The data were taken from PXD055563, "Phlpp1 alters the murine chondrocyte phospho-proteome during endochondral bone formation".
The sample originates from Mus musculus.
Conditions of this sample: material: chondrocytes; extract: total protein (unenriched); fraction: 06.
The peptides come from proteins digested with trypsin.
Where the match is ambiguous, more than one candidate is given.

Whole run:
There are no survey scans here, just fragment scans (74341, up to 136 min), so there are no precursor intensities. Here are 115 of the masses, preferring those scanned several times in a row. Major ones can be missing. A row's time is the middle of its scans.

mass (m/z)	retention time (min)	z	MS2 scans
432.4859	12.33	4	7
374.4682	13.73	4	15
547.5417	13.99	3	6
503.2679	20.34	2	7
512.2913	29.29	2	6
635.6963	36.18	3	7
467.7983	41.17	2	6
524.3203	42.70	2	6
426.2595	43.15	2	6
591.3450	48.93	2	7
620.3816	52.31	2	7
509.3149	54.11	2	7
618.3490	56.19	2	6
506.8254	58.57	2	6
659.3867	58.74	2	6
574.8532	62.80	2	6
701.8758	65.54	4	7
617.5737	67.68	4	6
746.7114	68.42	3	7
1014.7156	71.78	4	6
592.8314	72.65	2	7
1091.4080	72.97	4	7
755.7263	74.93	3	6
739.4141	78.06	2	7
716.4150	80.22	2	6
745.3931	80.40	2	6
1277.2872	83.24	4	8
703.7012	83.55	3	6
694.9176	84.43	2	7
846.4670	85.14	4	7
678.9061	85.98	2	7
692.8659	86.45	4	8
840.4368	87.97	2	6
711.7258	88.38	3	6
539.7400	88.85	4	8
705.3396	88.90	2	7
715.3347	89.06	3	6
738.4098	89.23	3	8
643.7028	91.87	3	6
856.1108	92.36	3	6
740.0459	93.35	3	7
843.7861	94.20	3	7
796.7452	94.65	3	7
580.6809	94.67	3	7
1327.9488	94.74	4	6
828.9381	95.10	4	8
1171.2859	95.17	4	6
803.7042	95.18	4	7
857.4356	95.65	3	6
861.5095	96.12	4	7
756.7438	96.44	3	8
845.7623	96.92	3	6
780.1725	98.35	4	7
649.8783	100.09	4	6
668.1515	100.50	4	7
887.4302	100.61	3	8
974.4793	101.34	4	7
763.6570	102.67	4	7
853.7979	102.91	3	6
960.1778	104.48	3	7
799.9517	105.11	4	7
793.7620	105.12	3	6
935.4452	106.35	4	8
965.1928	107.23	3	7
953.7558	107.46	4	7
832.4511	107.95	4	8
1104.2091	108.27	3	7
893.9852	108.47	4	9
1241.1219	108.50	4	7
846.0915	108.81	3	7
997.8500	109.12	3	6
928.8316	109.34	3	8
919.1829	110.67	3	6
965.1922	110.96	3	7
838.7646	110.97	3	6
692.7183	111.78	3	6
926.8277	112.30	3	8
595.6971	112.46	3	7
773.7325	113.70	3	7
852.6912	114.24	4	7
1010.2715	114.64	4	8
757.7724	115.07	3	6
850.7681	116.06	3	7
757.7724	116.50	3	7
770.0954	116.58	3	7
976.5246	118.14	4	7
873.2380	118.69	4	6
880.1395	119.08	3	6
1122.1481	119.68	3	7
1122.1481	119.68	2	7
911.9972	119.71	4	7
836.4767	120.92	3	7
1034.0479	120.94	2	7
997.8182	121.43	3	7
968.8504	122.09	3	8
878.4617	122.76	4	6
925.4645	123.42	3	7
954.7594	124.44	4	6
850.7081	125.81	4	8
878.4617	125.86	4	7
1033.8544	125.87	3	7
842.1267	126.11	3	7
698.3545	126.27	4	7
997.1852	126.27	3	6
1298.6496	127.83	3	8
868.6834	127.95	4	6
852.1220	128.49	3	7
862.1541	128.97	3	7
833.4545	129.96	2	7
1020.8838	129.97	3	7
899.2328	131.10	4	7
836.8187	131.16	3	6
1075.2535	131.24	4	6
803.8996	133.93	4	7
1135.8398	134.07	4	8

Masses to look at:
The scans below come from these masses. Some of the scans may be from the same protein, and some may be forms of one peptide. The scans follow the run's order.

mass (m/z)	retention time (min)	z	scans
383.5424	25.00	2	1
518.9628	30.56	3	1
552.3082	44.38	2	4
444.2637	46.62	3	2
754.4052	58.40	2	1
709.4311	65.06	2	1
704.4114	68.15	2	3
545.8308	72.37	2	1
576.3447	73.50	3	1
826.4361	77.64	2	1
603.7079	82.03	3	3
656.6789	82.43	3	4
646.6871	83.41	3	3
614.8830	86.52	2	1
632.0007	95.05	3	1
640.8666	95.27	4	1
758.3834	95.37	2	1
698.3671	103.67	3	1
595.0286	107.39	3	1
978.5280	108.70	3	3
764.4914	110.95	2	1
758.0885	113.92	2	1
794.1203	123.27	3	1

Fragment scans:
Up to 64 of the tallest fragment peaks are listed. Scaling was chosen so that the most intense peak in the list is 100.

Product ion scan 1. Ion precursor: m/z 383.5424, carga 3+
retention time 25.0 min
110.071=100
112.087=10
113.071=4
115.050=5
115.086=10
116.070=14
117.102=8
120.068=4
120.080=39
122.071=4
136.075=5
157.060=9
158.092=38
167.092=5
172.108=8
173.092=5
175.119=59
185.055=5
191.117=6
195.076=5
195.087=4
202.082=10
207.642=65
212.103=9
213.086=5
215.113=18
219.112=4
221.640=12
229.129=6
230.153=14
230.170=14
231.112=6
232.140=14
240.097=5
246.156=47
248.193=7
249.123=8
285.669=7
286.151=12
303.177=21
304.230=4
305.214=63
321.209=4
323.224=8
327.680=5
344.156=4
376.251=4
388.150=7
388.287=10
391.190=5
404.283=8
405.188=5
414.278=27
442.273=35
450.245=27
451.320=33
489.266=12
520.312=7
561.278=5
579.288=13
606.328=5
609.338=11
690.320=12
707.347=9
Peptide matches:
1. (tmtpro)-HQEFAGR: high, 99%
Source protein: Integrator complex subunit 13 (IntS13, Q8QZV7)
Peak annotations: 175.12 [y1], 232.14 [y2], 303.18 [y3], 450.25 [y4], 579.29 [y5], 707.35 [y6], 442.27 [b1], 221.64 [b1++], 285.67 [b2++], 158.09 [y1-NH3], 215.11 [y2-NH3], 286.15 [y3-NH3], 561.28 [y5-H2O], 690.32 [y6-NH3], 414.28 [a1], 191.12 [internal-FA-CO], 219.11 [internal-FA], 110.07 [immonium H], 112.09 [immonium R-NH3], 120.08 [immonium F], 305.21 [intact tag]

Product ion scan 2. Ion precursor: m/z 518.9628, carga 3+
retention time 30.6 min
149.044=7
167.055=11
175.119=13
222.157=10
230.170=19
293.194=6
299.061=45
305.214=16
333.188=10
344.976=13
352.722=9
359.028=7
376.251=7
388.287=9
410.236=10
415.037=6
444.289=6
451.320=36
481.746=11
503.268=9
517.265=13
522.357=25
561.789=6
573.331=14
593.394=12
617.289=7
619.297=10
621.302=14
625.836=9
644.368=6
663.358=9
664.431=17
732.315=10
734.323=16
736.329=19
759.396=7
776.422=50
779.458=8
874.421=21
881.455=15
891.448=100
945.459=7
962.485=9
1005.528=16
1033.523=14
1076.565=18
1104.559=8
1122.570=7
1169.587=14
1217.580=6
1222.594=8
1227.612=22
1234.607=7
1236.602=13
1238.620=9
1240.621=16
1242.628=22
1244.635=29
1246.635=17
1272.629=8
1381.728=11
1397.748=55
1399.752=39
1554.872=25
Peptide matches:
1. (tmtpro)-READDAAAK(tmtpro): high, 99%
Source protein: Structural maintenance of chromosomes protein 2 (Smc2, Q8CG48)
Peak annotations: 451.32 [y1], 522.36 [y2], 593.39 [y3], 664.43 [y4], 779.46 [y5], 776.42 [b4], 891.45 [b5], 962.49 [b6], 481.75 [b6++], 1033.52 [b7], 517.27 [b7++], 1104.56 [b8], 573.33 [b2-NH3], 644.37 [b3-NH3], 759.40 [b4-NH3], 874.42 [b5-NH3], 945.46 [b6-NH3], 1005.53 [a7], 1076.57 [a8], 1554.87 [precursor], 305.21 [intact tag]

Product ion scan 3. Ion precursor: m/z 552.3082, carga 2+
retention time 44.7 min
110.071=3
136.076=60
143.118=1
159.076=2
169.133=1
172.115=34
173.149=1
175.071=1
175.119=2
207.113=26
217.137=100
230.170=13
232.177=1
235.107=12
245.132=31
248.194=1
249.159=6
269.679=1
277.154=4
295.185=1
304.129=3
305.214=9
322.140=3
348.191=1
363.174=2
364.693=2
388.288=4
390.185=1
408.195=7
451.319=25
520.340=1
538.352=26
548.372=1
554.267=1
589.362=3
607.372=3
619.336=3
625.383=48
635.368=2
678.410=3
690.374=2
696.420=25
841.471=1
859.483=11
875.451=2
Peptide matches:
1. MIYASSK(tmtpro): high, 99%
Source protein: Cofilin-1 (Cfl1, P18760) (or a close relative)
Peak annotations: 451.32 [y1], 538.35 [y2], 625.38 [y3], 696.42 [y4], 859.48 [y5], 245.13 [b2], 408.20 [b3], 520.34 [y2-H2O], 607.37 [y3-H2O], 678.41 [y4-H2O], 841.47 [y5-H2O], 390.19 [b3-H2O], 217.14 [a2], 159.08 [internal-AS], 175.07 [internal-SS], 207.11 [internal-YA-CO], 235.11 [internal-YA], 249.16 [internal-IY-CO], 277.15 [internal-IY], 304.13 [internal-YAS-H2O], 322.14 [internal-YAS], 348.19 [internal-IYA], 136.08 [immonium Y], 305.21 [intact tag]

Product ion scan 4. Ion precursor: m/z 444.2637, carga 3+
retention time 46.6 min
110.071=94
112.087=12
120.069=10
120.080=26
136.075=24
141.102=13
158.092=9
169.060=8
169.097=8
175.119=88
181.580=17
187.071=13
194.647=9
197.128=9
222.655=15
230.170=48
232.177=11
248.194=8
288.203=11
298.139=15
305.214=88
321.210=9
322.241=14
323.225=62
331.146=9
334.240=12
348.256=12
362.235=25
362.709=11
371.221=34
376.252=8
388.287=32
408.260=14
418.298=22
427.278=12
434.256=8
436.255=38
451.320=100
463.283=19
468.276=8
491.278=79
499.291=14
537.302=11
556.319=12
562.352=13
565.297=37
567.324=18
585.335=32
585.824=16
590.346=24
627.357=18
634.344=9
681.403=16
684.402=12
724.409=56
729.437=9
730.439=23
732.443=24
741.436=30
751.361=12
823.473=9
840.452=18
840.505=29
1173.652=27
Peptide matches:
1. (tmtpro)-GEVPAELRR: high, 98%
Source protein: NSFL1 cofactor p47 (Nsfl1c, Q9CZ44)
Peak annotations: 175.12 [y1], 222.66 [y3++], 741.44 [y6], 371.22 [y6++], 840.51 [y7], 362.24 [b1], 491.28 [b2], 590.35 [b3], 158.09 [y1-NH3], 427.28 [y3-NH3], 556.32 [y4-NH3], 627.36 [y5-NH3], 724.41 [y6-NH3], 362.71 [y6-NH3++], 823.47 [y7-NH3], 334.24 [a1], 463.28 [a2], 562.35 [a3], 298.14 [internal-PAE], 567.32 [internal-PAELR], 112.09 [immonium R-NH3], 305.21 [intact tag]

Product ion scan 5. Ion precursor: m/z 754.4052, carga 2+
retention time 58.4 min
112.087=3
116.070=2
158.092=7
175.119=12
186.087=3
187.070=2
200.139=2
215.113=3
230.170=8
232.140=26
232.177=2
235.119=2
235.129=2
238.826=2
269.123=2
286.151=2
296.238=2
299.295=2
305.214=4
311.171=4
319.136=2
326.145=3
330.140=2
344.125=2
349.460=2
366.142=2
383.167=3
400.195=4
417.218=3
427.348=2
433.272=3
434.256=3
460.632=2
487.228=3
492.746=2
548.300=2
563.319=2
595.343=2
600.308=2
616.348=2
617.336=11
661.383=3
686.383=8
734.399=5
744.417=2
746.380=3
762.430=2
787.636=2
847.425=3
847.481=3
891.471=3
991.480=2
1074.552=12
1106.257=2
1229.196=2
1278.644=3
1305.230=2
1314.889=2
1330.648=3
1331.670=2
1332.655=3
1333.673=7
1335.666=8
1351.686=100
Peptide matches:
1. (tmtpro)-ENLTELSGGQR: high, 99%
Source protein: Structural maintenance of chromosomes protein 2 (Smc2, Q8CG48)
Peak annotations: 175.12 [y1], 417.22 [y4], 617.34 [y6], 746.38 [y7], 847.43 [y8], 1074.55 [y10], 434.26 [b1], 548.30 [b2], 661.38 [b3], 762.43 [b4], 891.47 [b5], 158.09 [y1-NH3], 286.15 [y2-NH3], 400.20 [y4-NH3], 487.23 [y5-NH3], 600.31 [y6-NH3], 744.42 [b4-H2O], 330.14 [internal-SGGQ], 112.09 [immonium R-NH3], 305.21 [intact tag]

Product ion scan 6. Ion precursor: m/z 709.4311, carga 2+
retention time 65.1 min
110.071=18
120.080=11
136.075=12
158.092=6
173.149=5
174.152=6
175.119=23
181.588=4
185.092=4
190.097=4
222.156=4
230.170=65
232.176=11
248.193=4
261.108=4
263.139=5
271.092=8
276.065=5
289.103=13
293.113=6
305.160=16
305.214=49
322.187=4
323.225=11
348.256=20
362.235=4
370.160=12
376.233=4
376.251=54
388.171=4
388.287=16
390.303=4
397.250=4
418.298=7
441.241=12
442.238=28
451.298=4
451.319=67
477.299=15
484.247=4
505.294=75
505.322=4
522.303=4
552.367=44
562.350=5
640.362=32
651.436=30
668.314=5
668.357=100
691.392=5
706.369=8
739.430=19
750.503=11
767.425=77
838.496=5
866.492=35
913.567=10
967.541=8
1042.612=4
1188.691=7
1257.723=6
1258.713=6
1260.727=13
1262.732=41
Peptide matches:
1. (tmtpro)-AEYVVTK(tmtpro): high, 99%
Source protein: NADH dehydrogenase [ubiquinone] iron-sulfur protein 7, mitochondrial (Ndufs7, Q9DC70)
Peak annotations: 451.32 [y1], 552.37 [y2], 651.44 [y3], 750.50 [y4], 913.57 [y5], 1042.61 [y6], 376.25 [b1], 505.29 [b2], 668.36 [b3], 767.43 [b4], 866.49 [b5], 967.54 [b6], 348.26 [a1], 477.30 [a2], 640.36 [a3], 739.43 [a4], 838.50 [a5], 263.14 [internal-YV], 293.11 [internal-EY], 136.08 [immonium Y], 305.21 [intact tag]

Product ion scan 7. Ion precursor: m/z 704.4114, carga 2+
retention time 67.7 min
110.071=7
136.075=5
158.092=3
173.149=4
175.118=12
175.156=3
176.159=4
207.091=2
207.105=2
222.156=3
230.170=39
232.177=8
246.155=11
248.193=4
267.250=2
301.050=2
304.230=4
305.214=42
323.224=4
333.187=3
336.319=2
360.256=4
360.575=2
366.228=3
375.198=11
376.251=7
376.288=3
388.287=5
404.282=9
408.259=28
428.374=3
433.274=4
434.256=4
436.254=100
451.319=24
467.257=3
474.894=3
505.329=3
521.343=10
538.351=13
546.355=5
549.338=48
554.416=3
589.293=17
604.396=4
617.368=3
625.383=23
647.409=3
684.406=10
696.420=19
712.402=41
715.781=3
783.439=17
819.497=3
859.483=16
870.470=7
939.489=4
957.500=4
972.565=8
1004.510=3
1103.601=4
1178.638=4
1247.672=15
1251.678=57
Relative to scan 3, this peptide measures about 304.21 Da heavier. The peaks in common include scan 3's y1, y2, y3, y4 and y5. Moved by the same mass: scan 3's b2 to 549.34, b3 to 712.40.
Peptide matches:
1. (tmtpro)-MIYASSK(tmtpro): high, 99%
Source protein: Cofilin-1 (Cfl1, P18760) (or a close relative)
Peak annotations: 451.32 [y1], 538.35 [y2], 625.38 [y3], 696.42 [y4], 859.48 [y5], 972.57 [y6], 436.25 [b1], 549.34 [b2], 712.40 [b3], 783.44 [b4], 870.47 [b5], 957.50 [b6], 939.49 [b6-H2O], 408.26 [a1], 521.34 [a2], 684.41 [a3], 136.08 [immonium Y], 305.21 [intact tag]

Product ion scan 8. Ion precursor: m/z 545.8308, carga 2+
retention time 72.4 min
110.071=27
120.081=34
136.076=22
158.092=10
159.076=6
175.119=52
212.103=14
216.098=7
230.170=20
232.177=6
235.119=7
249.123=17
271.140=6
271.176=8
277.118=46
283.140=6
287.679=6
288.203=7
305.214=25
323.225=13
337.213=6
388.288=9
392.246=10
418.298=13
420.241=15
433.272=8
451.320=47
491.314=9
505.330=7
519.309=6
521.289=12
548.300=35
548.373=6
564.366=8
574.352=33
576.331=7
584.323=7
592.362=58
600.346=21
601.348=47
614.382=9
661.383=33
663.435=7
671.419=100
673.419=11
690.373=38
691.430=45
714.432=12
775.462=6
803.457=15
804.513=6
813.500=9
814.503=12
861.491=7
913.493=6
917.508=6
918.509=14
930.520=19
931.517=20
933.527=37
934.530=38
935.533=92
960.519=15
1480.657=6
Peptide matches:
1. (tmtpro)-DVGNLLR: high, 98%
Source protein: Structural maintenance of chromosomes protein 4 (Smc4, Q8CG47)
Peak annotations: 175.12 [y1], 288.20 [y2], 671.42 [y6], 420.24 [b1], 519.31 [b2], 576.33 [b3], 690.37 [b4], 803.46 [b5], 158.09 [y1-NH3], 271.18 [y2-NH3], 392.25 [a1], 491.31 [a2], 775.46 [a5], 271.14 [internal-VGN], 305.21 [intact tag]

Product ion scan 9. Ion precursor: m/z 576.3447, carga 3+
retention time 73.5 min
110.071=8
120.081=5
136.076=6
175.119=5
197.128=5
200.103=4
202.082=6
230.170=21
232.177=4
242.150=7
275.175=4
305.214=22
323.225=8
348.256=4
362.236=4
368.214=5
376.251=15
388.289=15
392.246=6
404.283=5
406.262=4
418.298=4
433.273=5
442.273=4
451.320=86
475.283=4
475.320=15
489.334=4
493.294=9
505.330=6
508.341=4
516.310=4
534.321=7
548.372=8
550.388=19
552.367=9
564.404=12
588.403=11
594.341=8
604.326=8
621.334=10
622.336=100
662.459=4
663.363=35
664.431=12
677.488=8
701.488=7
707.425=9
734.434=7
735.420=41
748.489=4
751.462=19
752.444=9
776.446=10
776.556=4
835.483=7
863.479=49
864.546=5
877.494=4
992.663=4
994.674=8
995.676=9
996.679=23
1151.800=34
Peptide matches:
1. (tmtpro)-STELQISNVK(tmtpro): high, 99%
Source protein: Nuclear valosin-containing protein-like (Nvl, Q9DBY8)
Peak annotations: 451.32 [y1], 550.39 [y2], 664.43 [y3], 751.46 [y4], 864.55 [y5], 392.25 [b1], 493.29 [b2], 622.34 [b3], 735.42 [b4], 863.48 [b5], 734.43 [y4-NH3], 475.28 [b2-H2O], 604.33 [b3-H2O], 594.34 [a3], 707.43 [a4], 835.48 [a5], 202.08 [internal-SN], 242.15 [internal-LQ], 305.21 [intact tag]

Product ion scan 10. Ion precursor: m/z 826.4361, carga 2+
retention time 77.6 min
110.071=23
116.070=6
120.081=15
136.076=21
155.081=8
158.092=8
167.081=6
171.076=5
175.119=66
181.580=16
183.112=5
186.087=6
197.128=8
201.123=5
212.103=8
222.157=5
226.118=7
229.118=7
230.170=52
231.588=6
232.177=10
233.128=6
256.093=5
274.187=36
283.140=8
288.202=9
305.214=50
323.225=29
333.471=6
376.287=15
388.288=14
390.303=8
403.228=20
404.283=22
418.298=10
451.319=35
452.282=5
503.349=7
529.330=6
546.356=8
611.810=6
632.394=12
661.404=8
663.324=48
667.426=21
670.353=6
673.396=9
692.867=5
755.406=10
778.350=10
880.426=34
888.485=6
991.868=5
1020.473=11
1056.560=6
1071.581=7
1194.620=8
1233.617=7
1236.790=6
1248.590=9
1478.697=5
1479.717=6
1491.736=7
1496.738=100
Peptide matches:
1. (tmtpro)-VVELEDC(cam)VTQR: high, 99%
Source protein: Golgin subfamily A member 4 (Golga4, Q91VW5)
Peak annotations: 175.12 [y1], 663.32 [y5], 778.35 [y6], 1020.47 [y8], 1248.59 [y10], 404.28 [b1], 503.35 [b2], 632.39 [b3], 158.09 [y1-NH3], 376.29 [a1], 305.21 [intact tag]

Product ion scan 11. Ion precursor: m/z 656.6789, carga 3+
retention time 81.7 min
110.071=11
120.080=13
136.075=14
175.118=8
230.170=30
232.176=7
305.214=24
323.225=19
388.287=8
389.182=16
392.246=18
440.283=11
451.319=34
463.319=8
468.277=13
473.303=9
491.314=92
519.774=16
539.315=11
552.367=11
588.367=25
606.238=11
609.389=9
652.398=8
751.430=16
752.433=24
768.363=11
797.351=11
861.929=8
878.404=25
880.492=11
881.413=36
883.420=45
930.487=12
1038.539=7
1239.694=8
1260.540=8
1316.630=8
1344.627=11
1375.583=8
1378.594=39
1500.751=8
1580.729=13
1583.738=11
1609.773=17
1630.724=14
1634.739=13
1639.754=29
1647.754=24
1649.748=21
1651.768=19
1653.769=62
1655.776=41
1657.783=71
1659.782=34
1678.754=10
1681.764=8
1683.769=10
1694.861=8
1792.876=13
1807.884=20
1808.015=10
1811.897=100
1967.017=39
Peptide matches:
1. (tmtpro)-YALYDATYETK(tmtpro) + a sodium ion in place of a proton (+21.982 Da) (site open): low, 40%
2. something unlisted: low, 60%
Source protein: Cofilin-1 (Cfl1, P18760) (or a close relative), if the peptide is right
Peak annotations: 451.32 [y1], 552.37 [y2], 1038.54 [y6], 519.77 [y6++], 1316.63 [y8], 1500.75 [y10], 468.28 [b1], 539.32 [b2], 652.40 [b3], 930.49 [b5], 440.28 [a1], 136.08 [immonium Y], 305.21 [intact tag]

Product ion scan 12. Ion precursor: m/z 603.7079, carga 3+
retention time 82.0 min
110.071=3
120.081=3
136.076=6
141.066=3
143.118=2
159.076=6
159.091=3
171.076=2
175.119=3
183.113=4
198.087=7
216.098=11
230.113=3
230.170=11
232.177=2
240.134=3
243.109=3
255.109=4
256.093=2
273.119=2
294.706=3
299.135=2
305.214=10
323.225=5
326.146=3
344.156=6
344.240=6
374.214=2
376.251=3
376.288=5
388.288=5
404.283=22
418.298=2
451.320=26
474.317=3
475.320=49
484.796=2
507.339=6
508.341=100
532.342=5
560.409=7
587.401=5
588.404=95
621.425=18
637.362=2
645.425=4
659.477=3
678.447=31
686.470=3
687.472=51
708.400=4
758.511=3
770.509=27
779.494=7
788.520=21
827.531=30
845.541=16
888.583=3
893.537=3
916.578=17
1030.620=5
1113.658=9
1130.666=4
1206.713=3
Peptide matches:
1. (tmtpro)-VAIVTGANTGIGK(tmtpro): high, 99%
Source protein: Retinol dehydrogenase 11 (Rdh11, Q9QYF1)
Peak annotations: 451.32 [y1], 508.34 [y2], 621.43 [y3], 678.45 [y4], 779.49 [y5], 893.54 [y6], 404.28 [b1], 475.32 [b2], 588.40 [b3], 687.47 [b4], 788.52 [b5], 845.54 [b6], 916.58 [b7], 1030.62 [b8], 770.51 [b5-H2O], 827.53 [b6-H2O], 1113.66 [b9-H2O], 376.29 [a1], 560.41 [a3], 659.48 [a4], 888.58 [a7], 141.07 [internal-TG-H2O], 159.08 [internal-TG], 198.09 [internal-NT-H2O], 216.10 [internal-NT], 230.11 [internal-TGA], 243.11 [internal-GAN], 255.11 [internal-NTG-H2O], 273.12 [internal-NTG], 344.16 [internal-TGAN], 305.21 [intact tag]

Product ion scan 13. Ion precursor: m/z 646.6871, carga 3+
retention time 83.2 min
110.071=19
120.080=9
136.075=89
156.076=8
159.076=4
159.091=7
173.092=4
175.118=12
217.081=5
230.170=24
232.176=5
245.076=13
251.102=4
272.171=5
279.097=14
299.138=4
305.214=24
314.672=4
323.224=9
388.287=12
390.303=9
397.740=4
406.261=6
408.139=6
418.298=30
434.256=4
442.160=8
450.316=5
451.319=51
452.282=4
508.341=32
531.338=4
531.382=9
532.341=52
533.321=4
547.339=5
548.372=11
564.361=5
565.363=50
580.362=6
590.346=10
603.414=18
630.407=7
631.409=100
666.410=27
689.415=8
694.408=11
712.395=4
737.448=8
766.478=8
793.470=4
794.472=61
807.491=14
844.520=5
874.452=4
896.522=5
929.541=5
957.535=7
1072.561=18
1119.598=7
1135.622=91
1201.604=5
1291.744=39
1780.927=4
Peptide matches:
1. (tmtpro)-INVYYN(deam)EATGGK(tmtpro): high, 99%
Source protein: Tubulin beta-4B chain (Tubb4b, P68372)
Peak annotations: 451.32 [y1], 508.34 [y2], 565.36 [y3], 666.41 [y4], 737.45 [y5], 418.30 [b1], 532.34 [b2], 631.41 [b3], 794.47 [b4], 957.54 [b5], 1072.56 [b6], 1201.60 [b7], 390.30 [a1], 603.41 [a3], 766.48 [a4], 929.54 [a5], 159.08 [internal-TG], 173.09 [internal-AT], 217.08 [internal-N(deam)E-CO], 245.08 [internal-N(deam)E], 251.10 [internal-YN(deam)-CO], 279.10 [internal-YN(deam)], 408.14 [internal-YN(deam)E], 442.16 [internal-YYN(deam)], 136.08 [immonium Y], 305.21 [intact tag]

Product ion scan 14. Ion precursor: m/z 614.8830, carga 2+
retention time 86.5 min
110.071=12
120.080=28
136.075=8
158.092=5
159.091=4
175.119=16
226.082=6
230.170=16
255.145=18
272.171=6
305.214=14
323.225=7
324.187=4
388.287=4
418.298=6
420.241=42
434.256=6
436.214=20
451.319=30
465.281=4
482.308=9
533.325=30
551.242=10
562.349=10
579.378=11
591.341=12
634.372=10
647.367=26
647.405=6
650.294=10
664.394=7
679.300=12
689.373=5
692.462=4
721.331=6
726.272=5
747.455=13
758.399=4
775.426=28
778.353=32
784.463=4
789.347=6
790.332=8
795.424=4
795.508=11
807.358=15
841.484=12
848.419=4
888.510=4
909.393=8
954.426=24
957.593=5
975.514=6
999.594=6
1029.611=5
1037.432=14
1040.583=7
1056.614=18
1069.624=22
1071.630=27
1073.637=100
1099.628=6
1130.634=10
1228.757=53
Peptide matches:
1. (tmtpro)-EVTLPLPR: medium, 80%
2. something unlisted: very low, 20%
Peak annotations: 175.12 [y1], 272.17 [y2], 482.31 [y4], 795.51 [y7], 434.26 [b1], 533.33 [b2], 634.37 [b3], 747.46 [b4], 957.59 [b6], 158.09 [y1-NH3], 255.15 [y2-NH3], 465.28 [y4-NH3], 1228.76 [precursor], 305.21 [intact tag]
Looks chimeric with: (tmtpro)-DLNQLFQQDSSSR, charge 3, m/z 614.65; its peaks: 436.21 [y4], 551.24 [y5], 647.37 [b3], 679.30 [y6], 775.43 [b4], 807.36 [y7], 888.51 [b5], 954.43 [y8]

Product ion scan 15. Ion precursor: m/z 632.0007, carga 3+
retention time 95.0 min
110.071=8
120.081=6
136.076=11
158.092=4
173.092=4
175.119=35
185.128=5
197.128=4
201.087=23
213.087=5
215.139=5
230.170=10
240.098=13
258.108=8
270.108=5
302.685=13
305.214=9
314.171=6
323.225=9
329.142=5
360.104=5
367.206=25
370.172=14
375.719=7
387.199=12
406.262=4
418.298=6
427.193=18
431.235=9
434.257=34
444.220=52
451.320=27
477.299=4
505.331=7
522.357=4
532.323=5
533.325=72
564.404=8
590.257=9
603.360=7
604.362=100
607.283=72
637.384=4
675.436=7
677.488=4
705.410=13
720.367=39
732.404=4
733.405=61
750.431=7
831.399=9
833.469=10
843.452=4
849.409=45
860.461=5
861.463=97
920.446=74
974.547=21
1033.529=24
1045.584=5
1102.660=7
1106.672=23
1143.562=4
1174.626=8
Peptide matches:
1. (tmtpro)-EVAEQLAEIYGPDR: high, 99%
Source protein: Dolichol-phosphate mannosyltransferase subunit 1 (Dpm1, O70152)
Peak annotations: 175.12 [y1], 387.20 [y3], 444.22 [y4], 607.28 [y5], 720.37 [y6], 849.41 [y7], 920.45 [y8], 1033.53 [y9], 434.26 [b1], 533.33 [b2], 604.36 [b3], 733.41 [b4], 861.46 [b5], 974.55 [b6], 1045.58 [b7], 1174.63 [b8], 158.09 [y1-NH3], 370.17 [y3-NH3], 427.19 [y4-NH3], 590.26 [y5-NH3], 831.40 [y7-H2O], 843.45 [b5-H2O], 406.26 [a1], 505.33 [a2], 705.41 [a4], 833.47 [a5], 173.09 [internal-AE-CO], 185.13 [internal-LA], 201.09 [internal-AE], 213.09 [internal-PD], 240.10 [internal-EQ-H2O], 258.11 [internal-EQ], 270.11 [internal-GPD], 314.17 [internal-LAE], 136.08 [immonium Y], 305.21 [intact tag]

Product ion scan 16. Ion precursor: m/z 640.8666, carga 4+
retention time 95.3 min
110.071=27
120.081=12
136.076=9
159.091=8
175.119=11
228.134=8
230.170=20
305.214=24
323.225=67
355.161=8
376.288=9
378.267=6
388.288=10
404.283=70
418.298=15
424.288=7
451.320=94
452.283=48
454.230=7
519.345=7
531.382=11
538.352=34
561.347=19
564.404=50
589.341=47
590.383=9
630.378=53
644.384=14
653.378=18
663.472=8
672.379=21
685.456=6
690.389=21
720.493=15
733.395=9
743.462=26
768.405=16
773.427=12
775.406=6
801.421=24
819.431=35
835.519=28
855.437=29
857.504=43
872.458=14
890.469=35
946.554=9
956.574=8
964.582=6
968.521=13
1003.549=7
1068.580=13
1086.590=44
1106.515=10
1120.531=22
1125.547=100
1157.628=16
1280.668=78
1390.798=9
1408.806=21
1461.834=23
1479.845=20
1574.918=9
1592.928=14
Peptide matches: no confident match

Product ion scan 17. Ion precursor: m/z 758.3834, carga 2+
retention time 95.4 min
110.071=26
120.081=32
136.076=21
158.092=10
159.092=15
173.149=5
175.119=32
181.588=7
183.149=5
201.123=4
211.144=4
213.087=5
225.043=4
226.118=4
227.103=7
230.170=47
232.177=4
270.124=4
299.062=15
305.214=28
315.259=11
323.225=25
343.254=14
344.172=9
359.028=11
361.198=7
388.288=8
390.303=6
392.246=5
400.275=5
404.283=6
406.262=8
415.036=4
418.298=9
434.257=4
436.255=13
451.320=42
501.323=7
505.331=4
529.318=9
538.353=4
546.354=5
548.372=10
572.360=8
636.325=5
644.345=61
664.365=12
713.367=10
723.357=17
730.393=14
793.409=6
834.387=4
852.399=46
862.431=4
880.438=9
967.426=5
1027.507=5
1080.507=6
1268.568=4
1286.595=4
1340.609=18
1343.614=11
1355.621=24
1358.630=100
Peptide matches:
1. (tmtpro)-MLDESFQWR: high, 99%
Source protein: Motile sperm domain-containing protein 2 (Mospd2, Q9CWP6)
Peak annotations: 175.12 [y1], 361.20 [y2], 636.33 [y4], 723.36 [y5], 852.40 [y6], 967.43 [y7], 1080.51 [y8], 436.26 [b1], 664.37 [b3], 793.41 [b4], 880.44 [b5], 1027.51 [b6], 158.09 [y1-NH3], 344.17 [y2-NH3], 834.39 [y6-H2O], 862.43 [b5-H2O], 120.08 [immonium F], 159.09 [immonium W], 305.21 [intact tag]

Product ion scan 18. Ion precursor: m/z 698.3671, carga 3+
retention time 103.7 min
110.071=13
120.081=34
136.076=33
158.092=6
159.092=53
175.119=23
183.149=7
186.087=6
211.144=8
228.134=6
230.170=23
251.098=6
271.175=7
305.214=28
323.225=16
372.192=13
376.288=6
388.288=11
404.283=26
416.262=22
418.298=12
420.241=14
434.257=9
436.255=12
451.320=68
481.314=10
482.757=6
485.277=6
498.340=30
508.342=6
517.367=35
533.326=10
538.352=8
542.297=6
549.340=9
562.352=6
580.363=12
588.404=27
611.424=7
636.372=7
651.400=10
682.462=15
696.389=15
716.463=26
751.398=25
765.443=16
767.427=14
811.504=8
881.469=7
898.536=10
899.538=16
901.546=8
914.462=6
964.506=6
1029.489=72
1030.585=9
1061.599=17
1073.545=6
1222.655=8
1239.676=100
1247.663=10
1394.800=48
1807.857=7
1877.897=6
Peptide matches:
1. (tmtpro)-MLSDYDWINAEK(tmtpro): high, 99%
Source protein: Structural maintenance of chromosomes protein 2 (Smc2, Q8CG48)
Peak annotations: 451.32 [y1], 580.36 [y2], 651.40 [y3], 765.44 [y4], 436.26 [b1], 549.34 [b2], 636.37 [b3], 751.40 [b4], 914.46 [b5], 1029.49 [b6], 562.35 [y2-H2O], 136.08 [immonium Y], 159.09 [immonium W], 305.21 [intact tag]
Looks chimeric with: (tmtpro)-VLAQQGEYSEAIPILR, charge 3, m/z 697.73; its peaks: 175.12 [y1], 498.34 [y4], 517.37 [b2], 588.40 [b3], 611.42 [y5], 682.46 [y6], 716.46 [b4], 811.50 [y7], 898.54 [y8], 901.55 [b6], 1030.59 [b7], 1061.60 [y9], 1247.66 [y11]

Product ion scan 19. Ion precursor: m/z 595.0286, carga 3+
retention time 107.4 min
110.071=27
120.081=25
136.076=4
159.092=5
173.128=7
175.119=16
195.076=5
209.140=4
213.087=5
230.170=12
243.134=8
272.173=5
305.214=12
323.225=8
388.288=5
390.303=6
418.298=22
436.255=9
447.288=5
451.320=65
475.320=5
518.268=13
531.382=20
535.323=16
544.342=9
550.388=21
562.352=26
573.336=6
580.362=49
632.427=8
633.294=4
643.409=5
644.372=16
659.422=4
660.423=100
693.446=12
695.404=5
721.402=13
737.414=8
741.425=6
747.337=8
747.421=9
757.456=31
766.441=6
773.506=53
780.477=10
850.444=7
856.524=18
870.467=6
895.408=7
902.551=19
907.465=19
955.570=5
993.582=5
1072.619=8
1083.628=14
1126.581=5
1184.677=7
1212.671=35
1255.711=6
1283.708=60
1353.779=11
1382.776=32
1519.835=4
Peptide matches:
1. (tmtpro)-ILELETSLEK(tmtpro): high, 99%
Source protein: Golgin subfamily A member 4 (Golga4, Q91VW5)
Peak annotations: 451.32 [y1], 580.36 [y2], 693.45 [y3], 780.48 [y4], 418.30 [b1], 531.38 [b2], 660.42 [b3], 773.51 [b4], 902.55 [b5], 562.35 [y2-H2O], 1072.62 [b7-H2O], 390.30 [a1], 632.43 [a3], 243.13 [internal-LE], 305.21 [intact tag]

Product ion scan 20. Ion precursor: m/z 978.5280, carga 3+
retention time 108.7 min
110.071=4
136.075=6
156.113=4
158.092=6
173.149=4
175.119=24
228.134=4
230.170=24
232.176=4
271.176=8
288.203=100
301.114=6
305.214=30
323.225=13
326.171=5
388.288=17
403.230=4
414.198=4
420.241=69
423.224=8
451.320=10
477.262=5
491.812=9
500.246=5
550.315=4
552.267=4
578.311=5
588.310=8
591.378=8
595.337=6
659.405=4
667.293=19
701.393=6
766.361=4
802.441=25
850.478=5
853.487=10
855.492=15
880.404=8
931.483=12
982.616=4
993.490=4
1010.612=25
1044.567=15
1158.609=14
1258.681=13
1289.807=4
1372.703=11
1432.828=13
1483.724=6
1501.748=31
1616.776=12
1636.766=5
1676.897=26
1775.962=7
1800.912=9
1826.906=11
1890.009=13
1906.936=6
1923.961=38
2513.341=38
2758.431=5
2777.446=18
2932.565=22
Peptide matches:
1. (tmtpro)-N(deam)GTK(tmtpro)PPLDEDVNLETIANDLR: high, 99%
Source protein: Nuclear valosin-containing protein-like (Nvl, Q9DBY8)
Peak annotations: 175.12 [y1], 288.20 [y2], 403.23 [y3], 588.31 [y5], 701.39 [y6], 802.44 [y7], 931.48 [y8], 1044.57 [y9], 1158.61 [y10], 1372.70 [y12], 1501.75 [y13], 1616.78 [y14], 1826.91 [y16], 1923.96 [y17], 420.24 [b1], 477.26 [b2], 578.31 [b3], 1010.61 [b4], 659.41 [b7++], 1432.83 [b8], 1676.90 [b10], 1775.96 [b11], 1890.01 [b12], 158.09 [y1-NH3], 271.18 [y2-NH3], 500.25 [y4-NH3], 1483.72 [y13-H2O], 1906.94 [y17-NH3], 2513.34 [b18-H2O], 550.32 [a3], 982.62 [a4], 228.13 [internal-NL], 301.11 [internal-AND], 326.17 [internal-PLD], 414.20 [internal-IAND], 423.22 [internal-PPLD], 552.27 [internal-PPLDE], 591.38 [internal-GTK(tmtpro)], 667.29 [internal-PPLDED], 305.21 [intact tag]

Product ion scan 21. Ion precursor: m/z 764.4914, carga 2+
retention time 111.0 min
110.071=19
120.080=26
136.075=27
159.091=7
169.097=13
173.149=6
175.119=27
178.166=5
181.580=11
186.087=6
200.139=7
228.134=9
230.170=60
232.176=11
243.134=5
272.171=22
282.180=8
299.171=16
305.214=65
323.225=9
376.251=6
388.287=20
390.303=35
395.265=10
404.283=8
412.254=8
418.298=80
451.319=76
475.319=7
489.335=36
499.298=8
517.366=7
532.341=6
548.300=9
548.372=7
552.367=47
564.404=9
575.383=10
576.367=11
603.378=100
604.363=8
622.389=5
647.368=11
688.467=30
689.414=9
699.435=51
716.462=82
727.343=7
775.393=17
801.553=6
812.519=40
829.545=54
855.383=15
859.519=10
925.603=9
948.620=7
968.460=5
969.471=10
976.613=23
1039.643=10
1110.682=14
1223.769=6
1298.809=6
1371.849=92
Peptide matches:
1. (tmtpro)-LANILFTK(tmtpro): high, 99%
Source protein: Retinol dehydrogenase 11 (Rdh11, Q9QYF1)
Peak annotations: 451.32 [y1], 552.37 [y2], 699.44 [y3], 812.52 [y4], 925.60 [y5], 1039.64 [y6], 1110.68 [y7], 418.30 [b1], 489.34 [b2], 603.38 [b3], 716.46 [b4], 829.55 [b5], 976.61 [b6], 390.30 [a1], 575.38 [a3], 688.47 [a4], 801.55 [a5], 948.62 [a6], 186.09 [internal-AN], 200.14 [internal-NI-CO], 228.13 [internal-NI], 299.17 [internal-ANI], 412.25 [internal-ANIL], 120.08 [immonium F], 305.21 [intact tag]

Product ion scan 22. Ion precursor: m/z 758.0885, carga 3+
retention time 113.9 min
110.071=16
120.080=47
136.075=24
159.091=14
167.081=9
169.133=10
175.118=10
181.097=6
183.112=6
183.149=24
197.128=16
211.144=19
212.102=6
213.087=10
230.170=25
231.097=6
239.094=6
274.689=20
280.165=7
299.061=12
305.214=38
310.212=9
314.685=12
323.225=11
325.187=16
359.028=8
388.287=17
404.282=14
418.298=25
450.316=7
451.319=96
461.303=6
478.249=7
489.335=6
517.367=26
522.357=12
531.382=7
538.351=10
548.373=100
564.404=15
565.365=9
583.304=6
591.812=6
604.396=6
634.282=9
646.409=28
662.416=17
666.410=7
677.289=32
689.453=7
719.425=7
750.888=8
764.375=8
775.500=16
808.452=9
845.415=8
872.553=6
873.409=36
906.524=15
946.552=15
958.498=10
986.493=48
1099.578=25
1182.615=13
Peptide matches:
1. (tmtpro)-LNEFM(ox)AGFYVITNK(tmtpro) with an M+1 precursor: very low, 30%
2. something unlisted: medium, 70%
Source protein: Structural maintenance of chromosomes protein 4 (Smc4, Q8CG47), if the peptide is right
Peak annotations: 451.32 [y1], 565.37 [y2], 666.41 [y3], 418.30 [b1], 808.45 [b4], 120.08 [immonium F], 136.08 [immonium Y], 305.21 [intact tag]

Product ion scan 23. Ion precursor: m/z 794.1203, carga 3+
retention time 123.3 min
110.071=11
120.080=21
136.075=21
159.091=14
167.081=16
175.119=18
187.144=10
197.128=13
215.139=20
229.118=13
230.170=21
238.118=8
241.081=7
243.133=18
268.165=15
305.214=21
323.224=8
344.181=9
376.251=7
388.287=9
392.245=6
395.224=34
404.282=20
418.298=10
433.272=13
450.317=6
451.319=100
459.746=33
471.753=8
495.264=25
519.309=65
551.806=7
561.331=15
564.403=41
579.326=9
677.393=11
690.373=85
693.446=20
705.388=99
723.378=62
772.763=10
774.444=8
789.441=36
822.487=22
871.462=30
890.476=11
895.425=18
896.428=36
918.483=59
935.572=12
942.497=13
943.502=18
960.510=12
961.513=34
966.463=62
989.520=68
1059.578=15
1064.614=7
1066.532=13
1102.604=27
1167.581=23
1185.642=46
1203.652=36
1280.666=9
Peptide matches:
1. (tmtpro)-QQEVEAITLELEELK(tmtpro): high, 99%
Source protein: Structural maintenance of chromosomes protein 2 (Smc2, Q8CG48)
Peak annotations: 451.32 [y1], 564.40 [y2], 693.45 [y3], 822.49 [y4], 935.57 [y5], 1064.61 [y6], 433.27 [b1], 561.33 [b2], 690.37 [b3], 789.44 [b4], 918.48 [b5], 989.52 [b6], 1102.60 [b7], 1203.65 [b8], 1185.64 [b8-H2O], 344.18 [internal-TLE], 305.21 [intact tag]

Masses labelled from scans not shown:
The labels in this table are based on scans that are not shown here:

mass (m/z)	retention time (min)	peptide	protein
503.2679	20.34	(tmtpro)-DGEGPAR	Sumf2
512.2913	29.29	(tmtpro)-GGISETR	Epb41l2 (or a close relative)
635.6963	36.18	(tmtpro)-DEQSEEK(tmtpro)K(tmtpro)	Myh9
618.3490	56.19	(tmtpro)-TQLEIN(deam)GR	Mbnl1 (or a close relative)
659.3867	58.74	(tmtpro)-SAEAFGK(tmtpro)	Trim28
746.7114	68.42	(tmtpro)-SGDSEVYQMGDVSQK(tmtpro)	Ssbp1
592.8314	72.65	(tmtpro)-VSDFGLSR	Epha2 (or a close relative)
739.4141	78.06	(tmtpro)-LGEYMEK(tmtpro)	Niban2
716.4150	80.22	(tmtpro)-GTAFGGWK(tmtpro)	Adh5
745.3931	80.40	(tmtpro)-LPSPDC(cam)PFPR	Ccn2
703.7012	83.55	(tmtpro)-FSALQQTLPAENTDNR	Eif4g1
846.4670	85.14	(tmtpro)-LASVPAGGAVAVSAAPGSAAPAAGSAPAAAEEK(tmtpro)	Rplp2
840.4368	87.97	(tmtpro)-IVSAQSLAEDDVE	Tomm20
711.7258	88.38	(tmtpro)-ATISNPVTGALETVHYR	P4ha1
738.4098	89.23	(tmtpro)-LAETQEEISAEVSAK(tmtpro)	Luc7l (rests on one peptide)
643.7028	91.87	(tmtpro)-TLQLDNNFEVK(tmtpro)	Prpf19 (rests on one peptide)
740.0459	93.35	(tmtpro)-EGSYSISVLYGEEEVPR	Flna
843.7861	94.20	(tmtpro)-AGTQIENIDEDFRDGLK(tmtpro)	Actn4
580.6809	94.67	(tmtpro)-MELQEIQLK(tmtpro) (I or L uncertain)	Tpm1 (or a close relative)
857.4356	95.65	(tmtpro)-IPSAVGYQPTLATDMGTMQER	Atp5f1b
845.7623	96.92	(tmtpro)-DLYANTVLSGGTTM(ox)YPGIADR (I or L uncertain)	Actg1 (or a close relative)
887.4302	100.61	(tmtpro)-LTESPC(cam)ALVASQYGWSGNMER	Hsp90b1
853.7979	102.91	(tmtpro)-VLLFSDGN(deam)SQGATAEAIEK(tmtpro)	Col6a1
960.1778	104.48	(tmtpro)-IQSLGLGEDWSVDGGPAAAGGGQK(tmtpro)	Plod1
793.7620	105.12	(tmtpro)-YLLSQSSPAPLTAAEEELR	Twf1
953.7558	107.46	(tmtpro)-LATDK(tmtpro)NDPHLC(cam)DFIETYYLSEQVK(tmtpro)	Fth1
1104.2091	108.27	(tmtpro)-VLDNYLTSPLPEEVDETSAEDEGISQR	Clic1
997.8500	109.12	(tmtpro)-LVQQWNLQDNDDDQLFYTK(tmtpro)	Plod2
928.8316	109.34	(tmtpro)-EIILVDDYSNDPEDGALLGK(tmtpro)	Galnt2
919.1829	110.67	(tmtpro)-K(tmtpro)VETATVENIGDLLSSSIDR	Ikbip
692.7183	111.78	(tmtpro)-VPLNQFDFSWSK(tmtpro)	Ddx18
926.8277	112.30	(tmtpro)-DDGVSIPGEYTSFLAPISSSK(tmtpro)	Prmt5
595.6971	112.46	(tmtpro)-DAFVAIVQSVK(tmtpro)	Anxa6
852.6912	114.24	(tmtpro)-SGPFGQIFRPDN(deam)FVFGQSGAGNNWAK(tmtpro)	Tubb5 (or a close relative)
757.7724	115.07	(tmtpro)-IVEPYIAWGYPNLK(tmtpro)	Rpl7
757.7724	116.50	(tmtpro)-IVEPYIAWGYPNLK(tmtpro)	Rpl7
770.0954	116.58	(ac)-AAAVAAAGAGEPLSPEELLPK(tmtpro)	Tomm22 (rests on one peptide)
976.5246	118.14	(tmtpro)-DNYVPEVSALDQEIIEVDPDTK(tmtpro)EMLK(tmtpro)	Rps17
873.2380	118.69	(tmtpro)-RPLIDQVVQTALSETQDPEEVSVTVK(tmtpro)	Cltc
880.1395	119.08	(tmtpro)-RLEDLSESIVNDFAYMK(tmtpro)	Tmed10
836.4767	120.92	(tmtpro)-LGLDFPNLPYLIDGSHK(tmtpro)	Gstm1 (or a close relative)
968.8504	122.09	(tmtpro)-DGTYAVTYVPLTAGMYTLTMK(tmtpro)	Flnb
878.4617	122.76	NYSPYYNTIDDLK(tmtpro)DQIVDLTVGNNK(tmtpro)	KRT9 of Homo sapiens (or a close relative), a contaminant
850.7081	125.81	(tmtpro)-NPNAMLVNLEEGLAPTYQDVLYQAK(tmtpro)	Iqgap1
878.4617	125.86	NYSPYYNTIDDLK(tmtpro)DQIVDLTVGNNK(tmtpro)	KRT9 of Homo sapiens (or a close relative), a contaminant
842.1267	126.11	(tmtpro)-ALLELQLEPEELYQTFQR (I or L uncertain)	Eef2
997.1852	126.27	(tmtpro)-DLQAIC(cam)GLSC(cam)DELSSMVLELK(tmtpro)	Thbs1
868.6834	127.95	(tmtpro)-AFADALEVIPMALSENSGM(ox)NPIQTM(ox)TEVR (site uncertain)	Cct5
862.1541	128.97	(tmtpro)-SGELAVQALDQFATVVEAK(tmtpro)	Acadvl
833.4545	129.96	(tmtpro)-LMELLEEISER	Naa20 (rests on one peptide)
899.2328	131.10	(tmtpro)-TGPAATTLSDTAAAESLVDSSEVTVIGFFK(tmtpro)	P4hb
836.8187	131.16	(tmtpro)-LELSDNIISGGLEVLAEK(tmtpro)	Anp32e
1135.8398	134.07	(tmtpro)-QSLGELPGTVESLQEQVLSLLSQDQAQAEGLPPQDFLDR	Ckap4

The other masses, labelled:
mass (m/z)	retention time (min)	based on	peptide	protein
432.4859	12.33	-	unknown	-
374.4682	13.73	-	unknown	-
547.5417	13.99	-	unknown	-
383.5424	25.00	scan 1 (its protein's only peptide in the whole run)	(tmtpro)-HQEFAGR	IntS13 (rests on one peptide)
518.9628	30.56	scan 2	(tmtpro)-READDAAAK(tmtpro)	Smc2
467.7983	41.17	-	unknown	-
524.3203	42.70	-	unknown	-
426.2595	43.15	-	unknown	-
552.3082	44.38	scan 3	MIYASSK(tmtpro)	Cfl1 (or a close relative)
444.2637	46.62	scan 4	(tmtpro)-GEVPAELRR	Nsfl1c
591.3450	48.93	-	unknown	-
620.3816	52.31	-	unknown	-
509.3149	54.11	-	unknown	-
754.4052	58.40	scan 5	(tmtpro)-ENLTELSGGQR	Smc2
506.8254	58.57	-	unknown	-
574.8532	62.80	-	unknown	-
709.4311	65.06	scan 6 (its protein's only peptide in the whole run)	(tmtpro)-AEYVVTK(tmtpro)	Ndufs7 (rests on one peptide)
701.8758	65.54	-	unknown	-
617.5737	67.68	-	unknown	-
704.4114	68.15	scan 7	(tmtpro)-MIYASSK(tmtpro)	Cfl1 (or a close relative)
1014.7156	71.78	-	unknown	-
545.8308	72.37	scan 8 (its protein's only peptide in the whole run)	(tmtpro)-DVGNLLR	Smc4 (rests on one peptide)
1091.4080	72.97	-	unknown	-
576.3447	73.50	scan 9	(tmtpro)-STELQISNVK(tmtpro)	Nvl
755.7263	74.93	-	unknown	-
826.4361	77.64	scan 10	(tmtpro)-VVELEDC(cam)VTQR	Golga4
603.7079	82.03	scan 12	(tmtpro)-VAIVTGANTGIGK(tmtpro)	Rdh11
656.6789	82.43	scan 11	(tmtpro)-YALYDATYETK(tmtpro) plus a sodium ion in place of a proton (+21.982 Da), site not determined (only a guess)	Cfl1 (or a close relative), if the peptide is right
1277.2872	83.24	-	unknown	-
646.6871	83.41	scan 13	(tmtpro)-INVYYN(deam)EATGGK(tmtpro)	Tubb4b
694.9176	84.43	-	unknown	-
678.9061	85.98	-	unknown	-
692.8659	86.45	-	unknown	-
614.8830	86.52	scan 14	(tmtpro)-EVTLPLPR (uncertain)	-
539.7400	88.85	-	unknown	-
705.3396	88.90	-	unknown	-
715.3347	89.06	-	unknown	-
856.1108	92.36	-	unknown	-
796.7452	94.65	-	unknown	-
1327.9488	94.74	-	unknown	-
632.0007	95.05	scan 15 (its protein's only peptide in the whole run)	(tmtpro)-EVAEQLAEIYGPDR	Dpm1 (rests on one peptide)
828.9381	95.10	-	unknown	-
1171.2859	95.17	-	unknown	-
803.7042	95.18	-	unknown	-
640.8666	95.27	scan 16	unknown	-
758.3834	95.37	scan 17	(tmtpro)-MLDESFQWR	Mospd2
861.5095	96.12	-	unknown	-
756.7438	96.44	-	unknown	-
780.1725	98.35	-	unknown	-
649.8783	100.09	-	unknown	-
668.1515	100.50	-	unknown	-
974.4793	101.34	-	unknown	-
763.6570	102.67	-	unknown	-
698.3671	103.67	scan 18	(tmtpro)-MLSDYDWINAEK(tmtpro)	Smc2
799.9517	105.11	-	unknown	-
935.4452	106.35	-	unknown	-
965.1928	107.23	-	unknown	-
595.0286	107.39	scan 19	(tmtpro)-ILELETSLEK(tmtpro)	Golga4
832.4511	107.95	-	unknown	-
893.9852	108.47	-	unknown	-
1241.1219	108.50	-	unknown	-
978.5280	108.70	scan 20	(tmtpro)-N(deam)GTK(tmtpro)PPLDEDVNLETIANDLR	Nvl
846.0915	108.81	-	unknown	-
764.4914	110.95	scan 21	(tmtpro)-LANILFTK(tmtpro)	Rdh11
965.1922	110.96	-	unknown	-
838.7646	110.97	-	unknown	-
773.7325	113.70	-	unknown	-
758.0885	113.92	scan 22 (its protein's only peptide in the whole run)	(tmtpro)-LNEFM(ox)AGFYVITNK(tmtpro) with an M+1 precursor (only a guess)	Smc4, if the peptide is right (rests on one peptide)
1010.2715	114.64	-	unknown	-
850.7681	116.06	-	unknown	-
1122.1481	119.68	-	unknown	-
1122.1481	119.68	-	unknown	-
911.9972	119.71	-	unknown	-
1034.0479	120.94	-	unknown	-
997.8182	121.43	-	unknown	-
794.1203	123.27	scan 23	(tmtpro)-QQEVEAITLELEELK(tmtpro)	Smc2
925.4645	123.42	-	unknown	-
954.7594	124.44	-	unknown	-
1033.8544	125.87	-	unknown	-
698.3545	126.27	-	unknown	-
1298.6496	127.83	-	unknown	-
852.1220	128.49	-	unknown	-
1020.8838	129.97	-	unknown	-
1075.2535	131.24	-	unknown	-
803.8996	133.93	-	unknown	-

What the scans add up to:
- Scans 2, 5, 18 and 23: 4 peptides of Structural maintenance of chromosomes protein 2 (Smc2, Q8CG48). These scans cover residues 816-830, 922-930, 934-945 and 1080-1090 of its 1191 residues.
- Scans 9 and 20: 2 peptides of Nuclear valosin-containing protein-like (Nvl, Q9DBY8). These scans cover residues 253-262 and 763-783 of its 855 residues.
- Scans 10 and 19: 2 peptides of Golgin subfamily A member 4 (Golga4, Q91VW5). These scans cover residues 589-598 and 1542-1552 of its 2238 residues.
- Scans 12 and 21: 2 peptides of Retinol dehydrogenase 11 (Rdh11, Q9QYF1). These scans cover residues 40-52 and 204-211 of its 316 residues.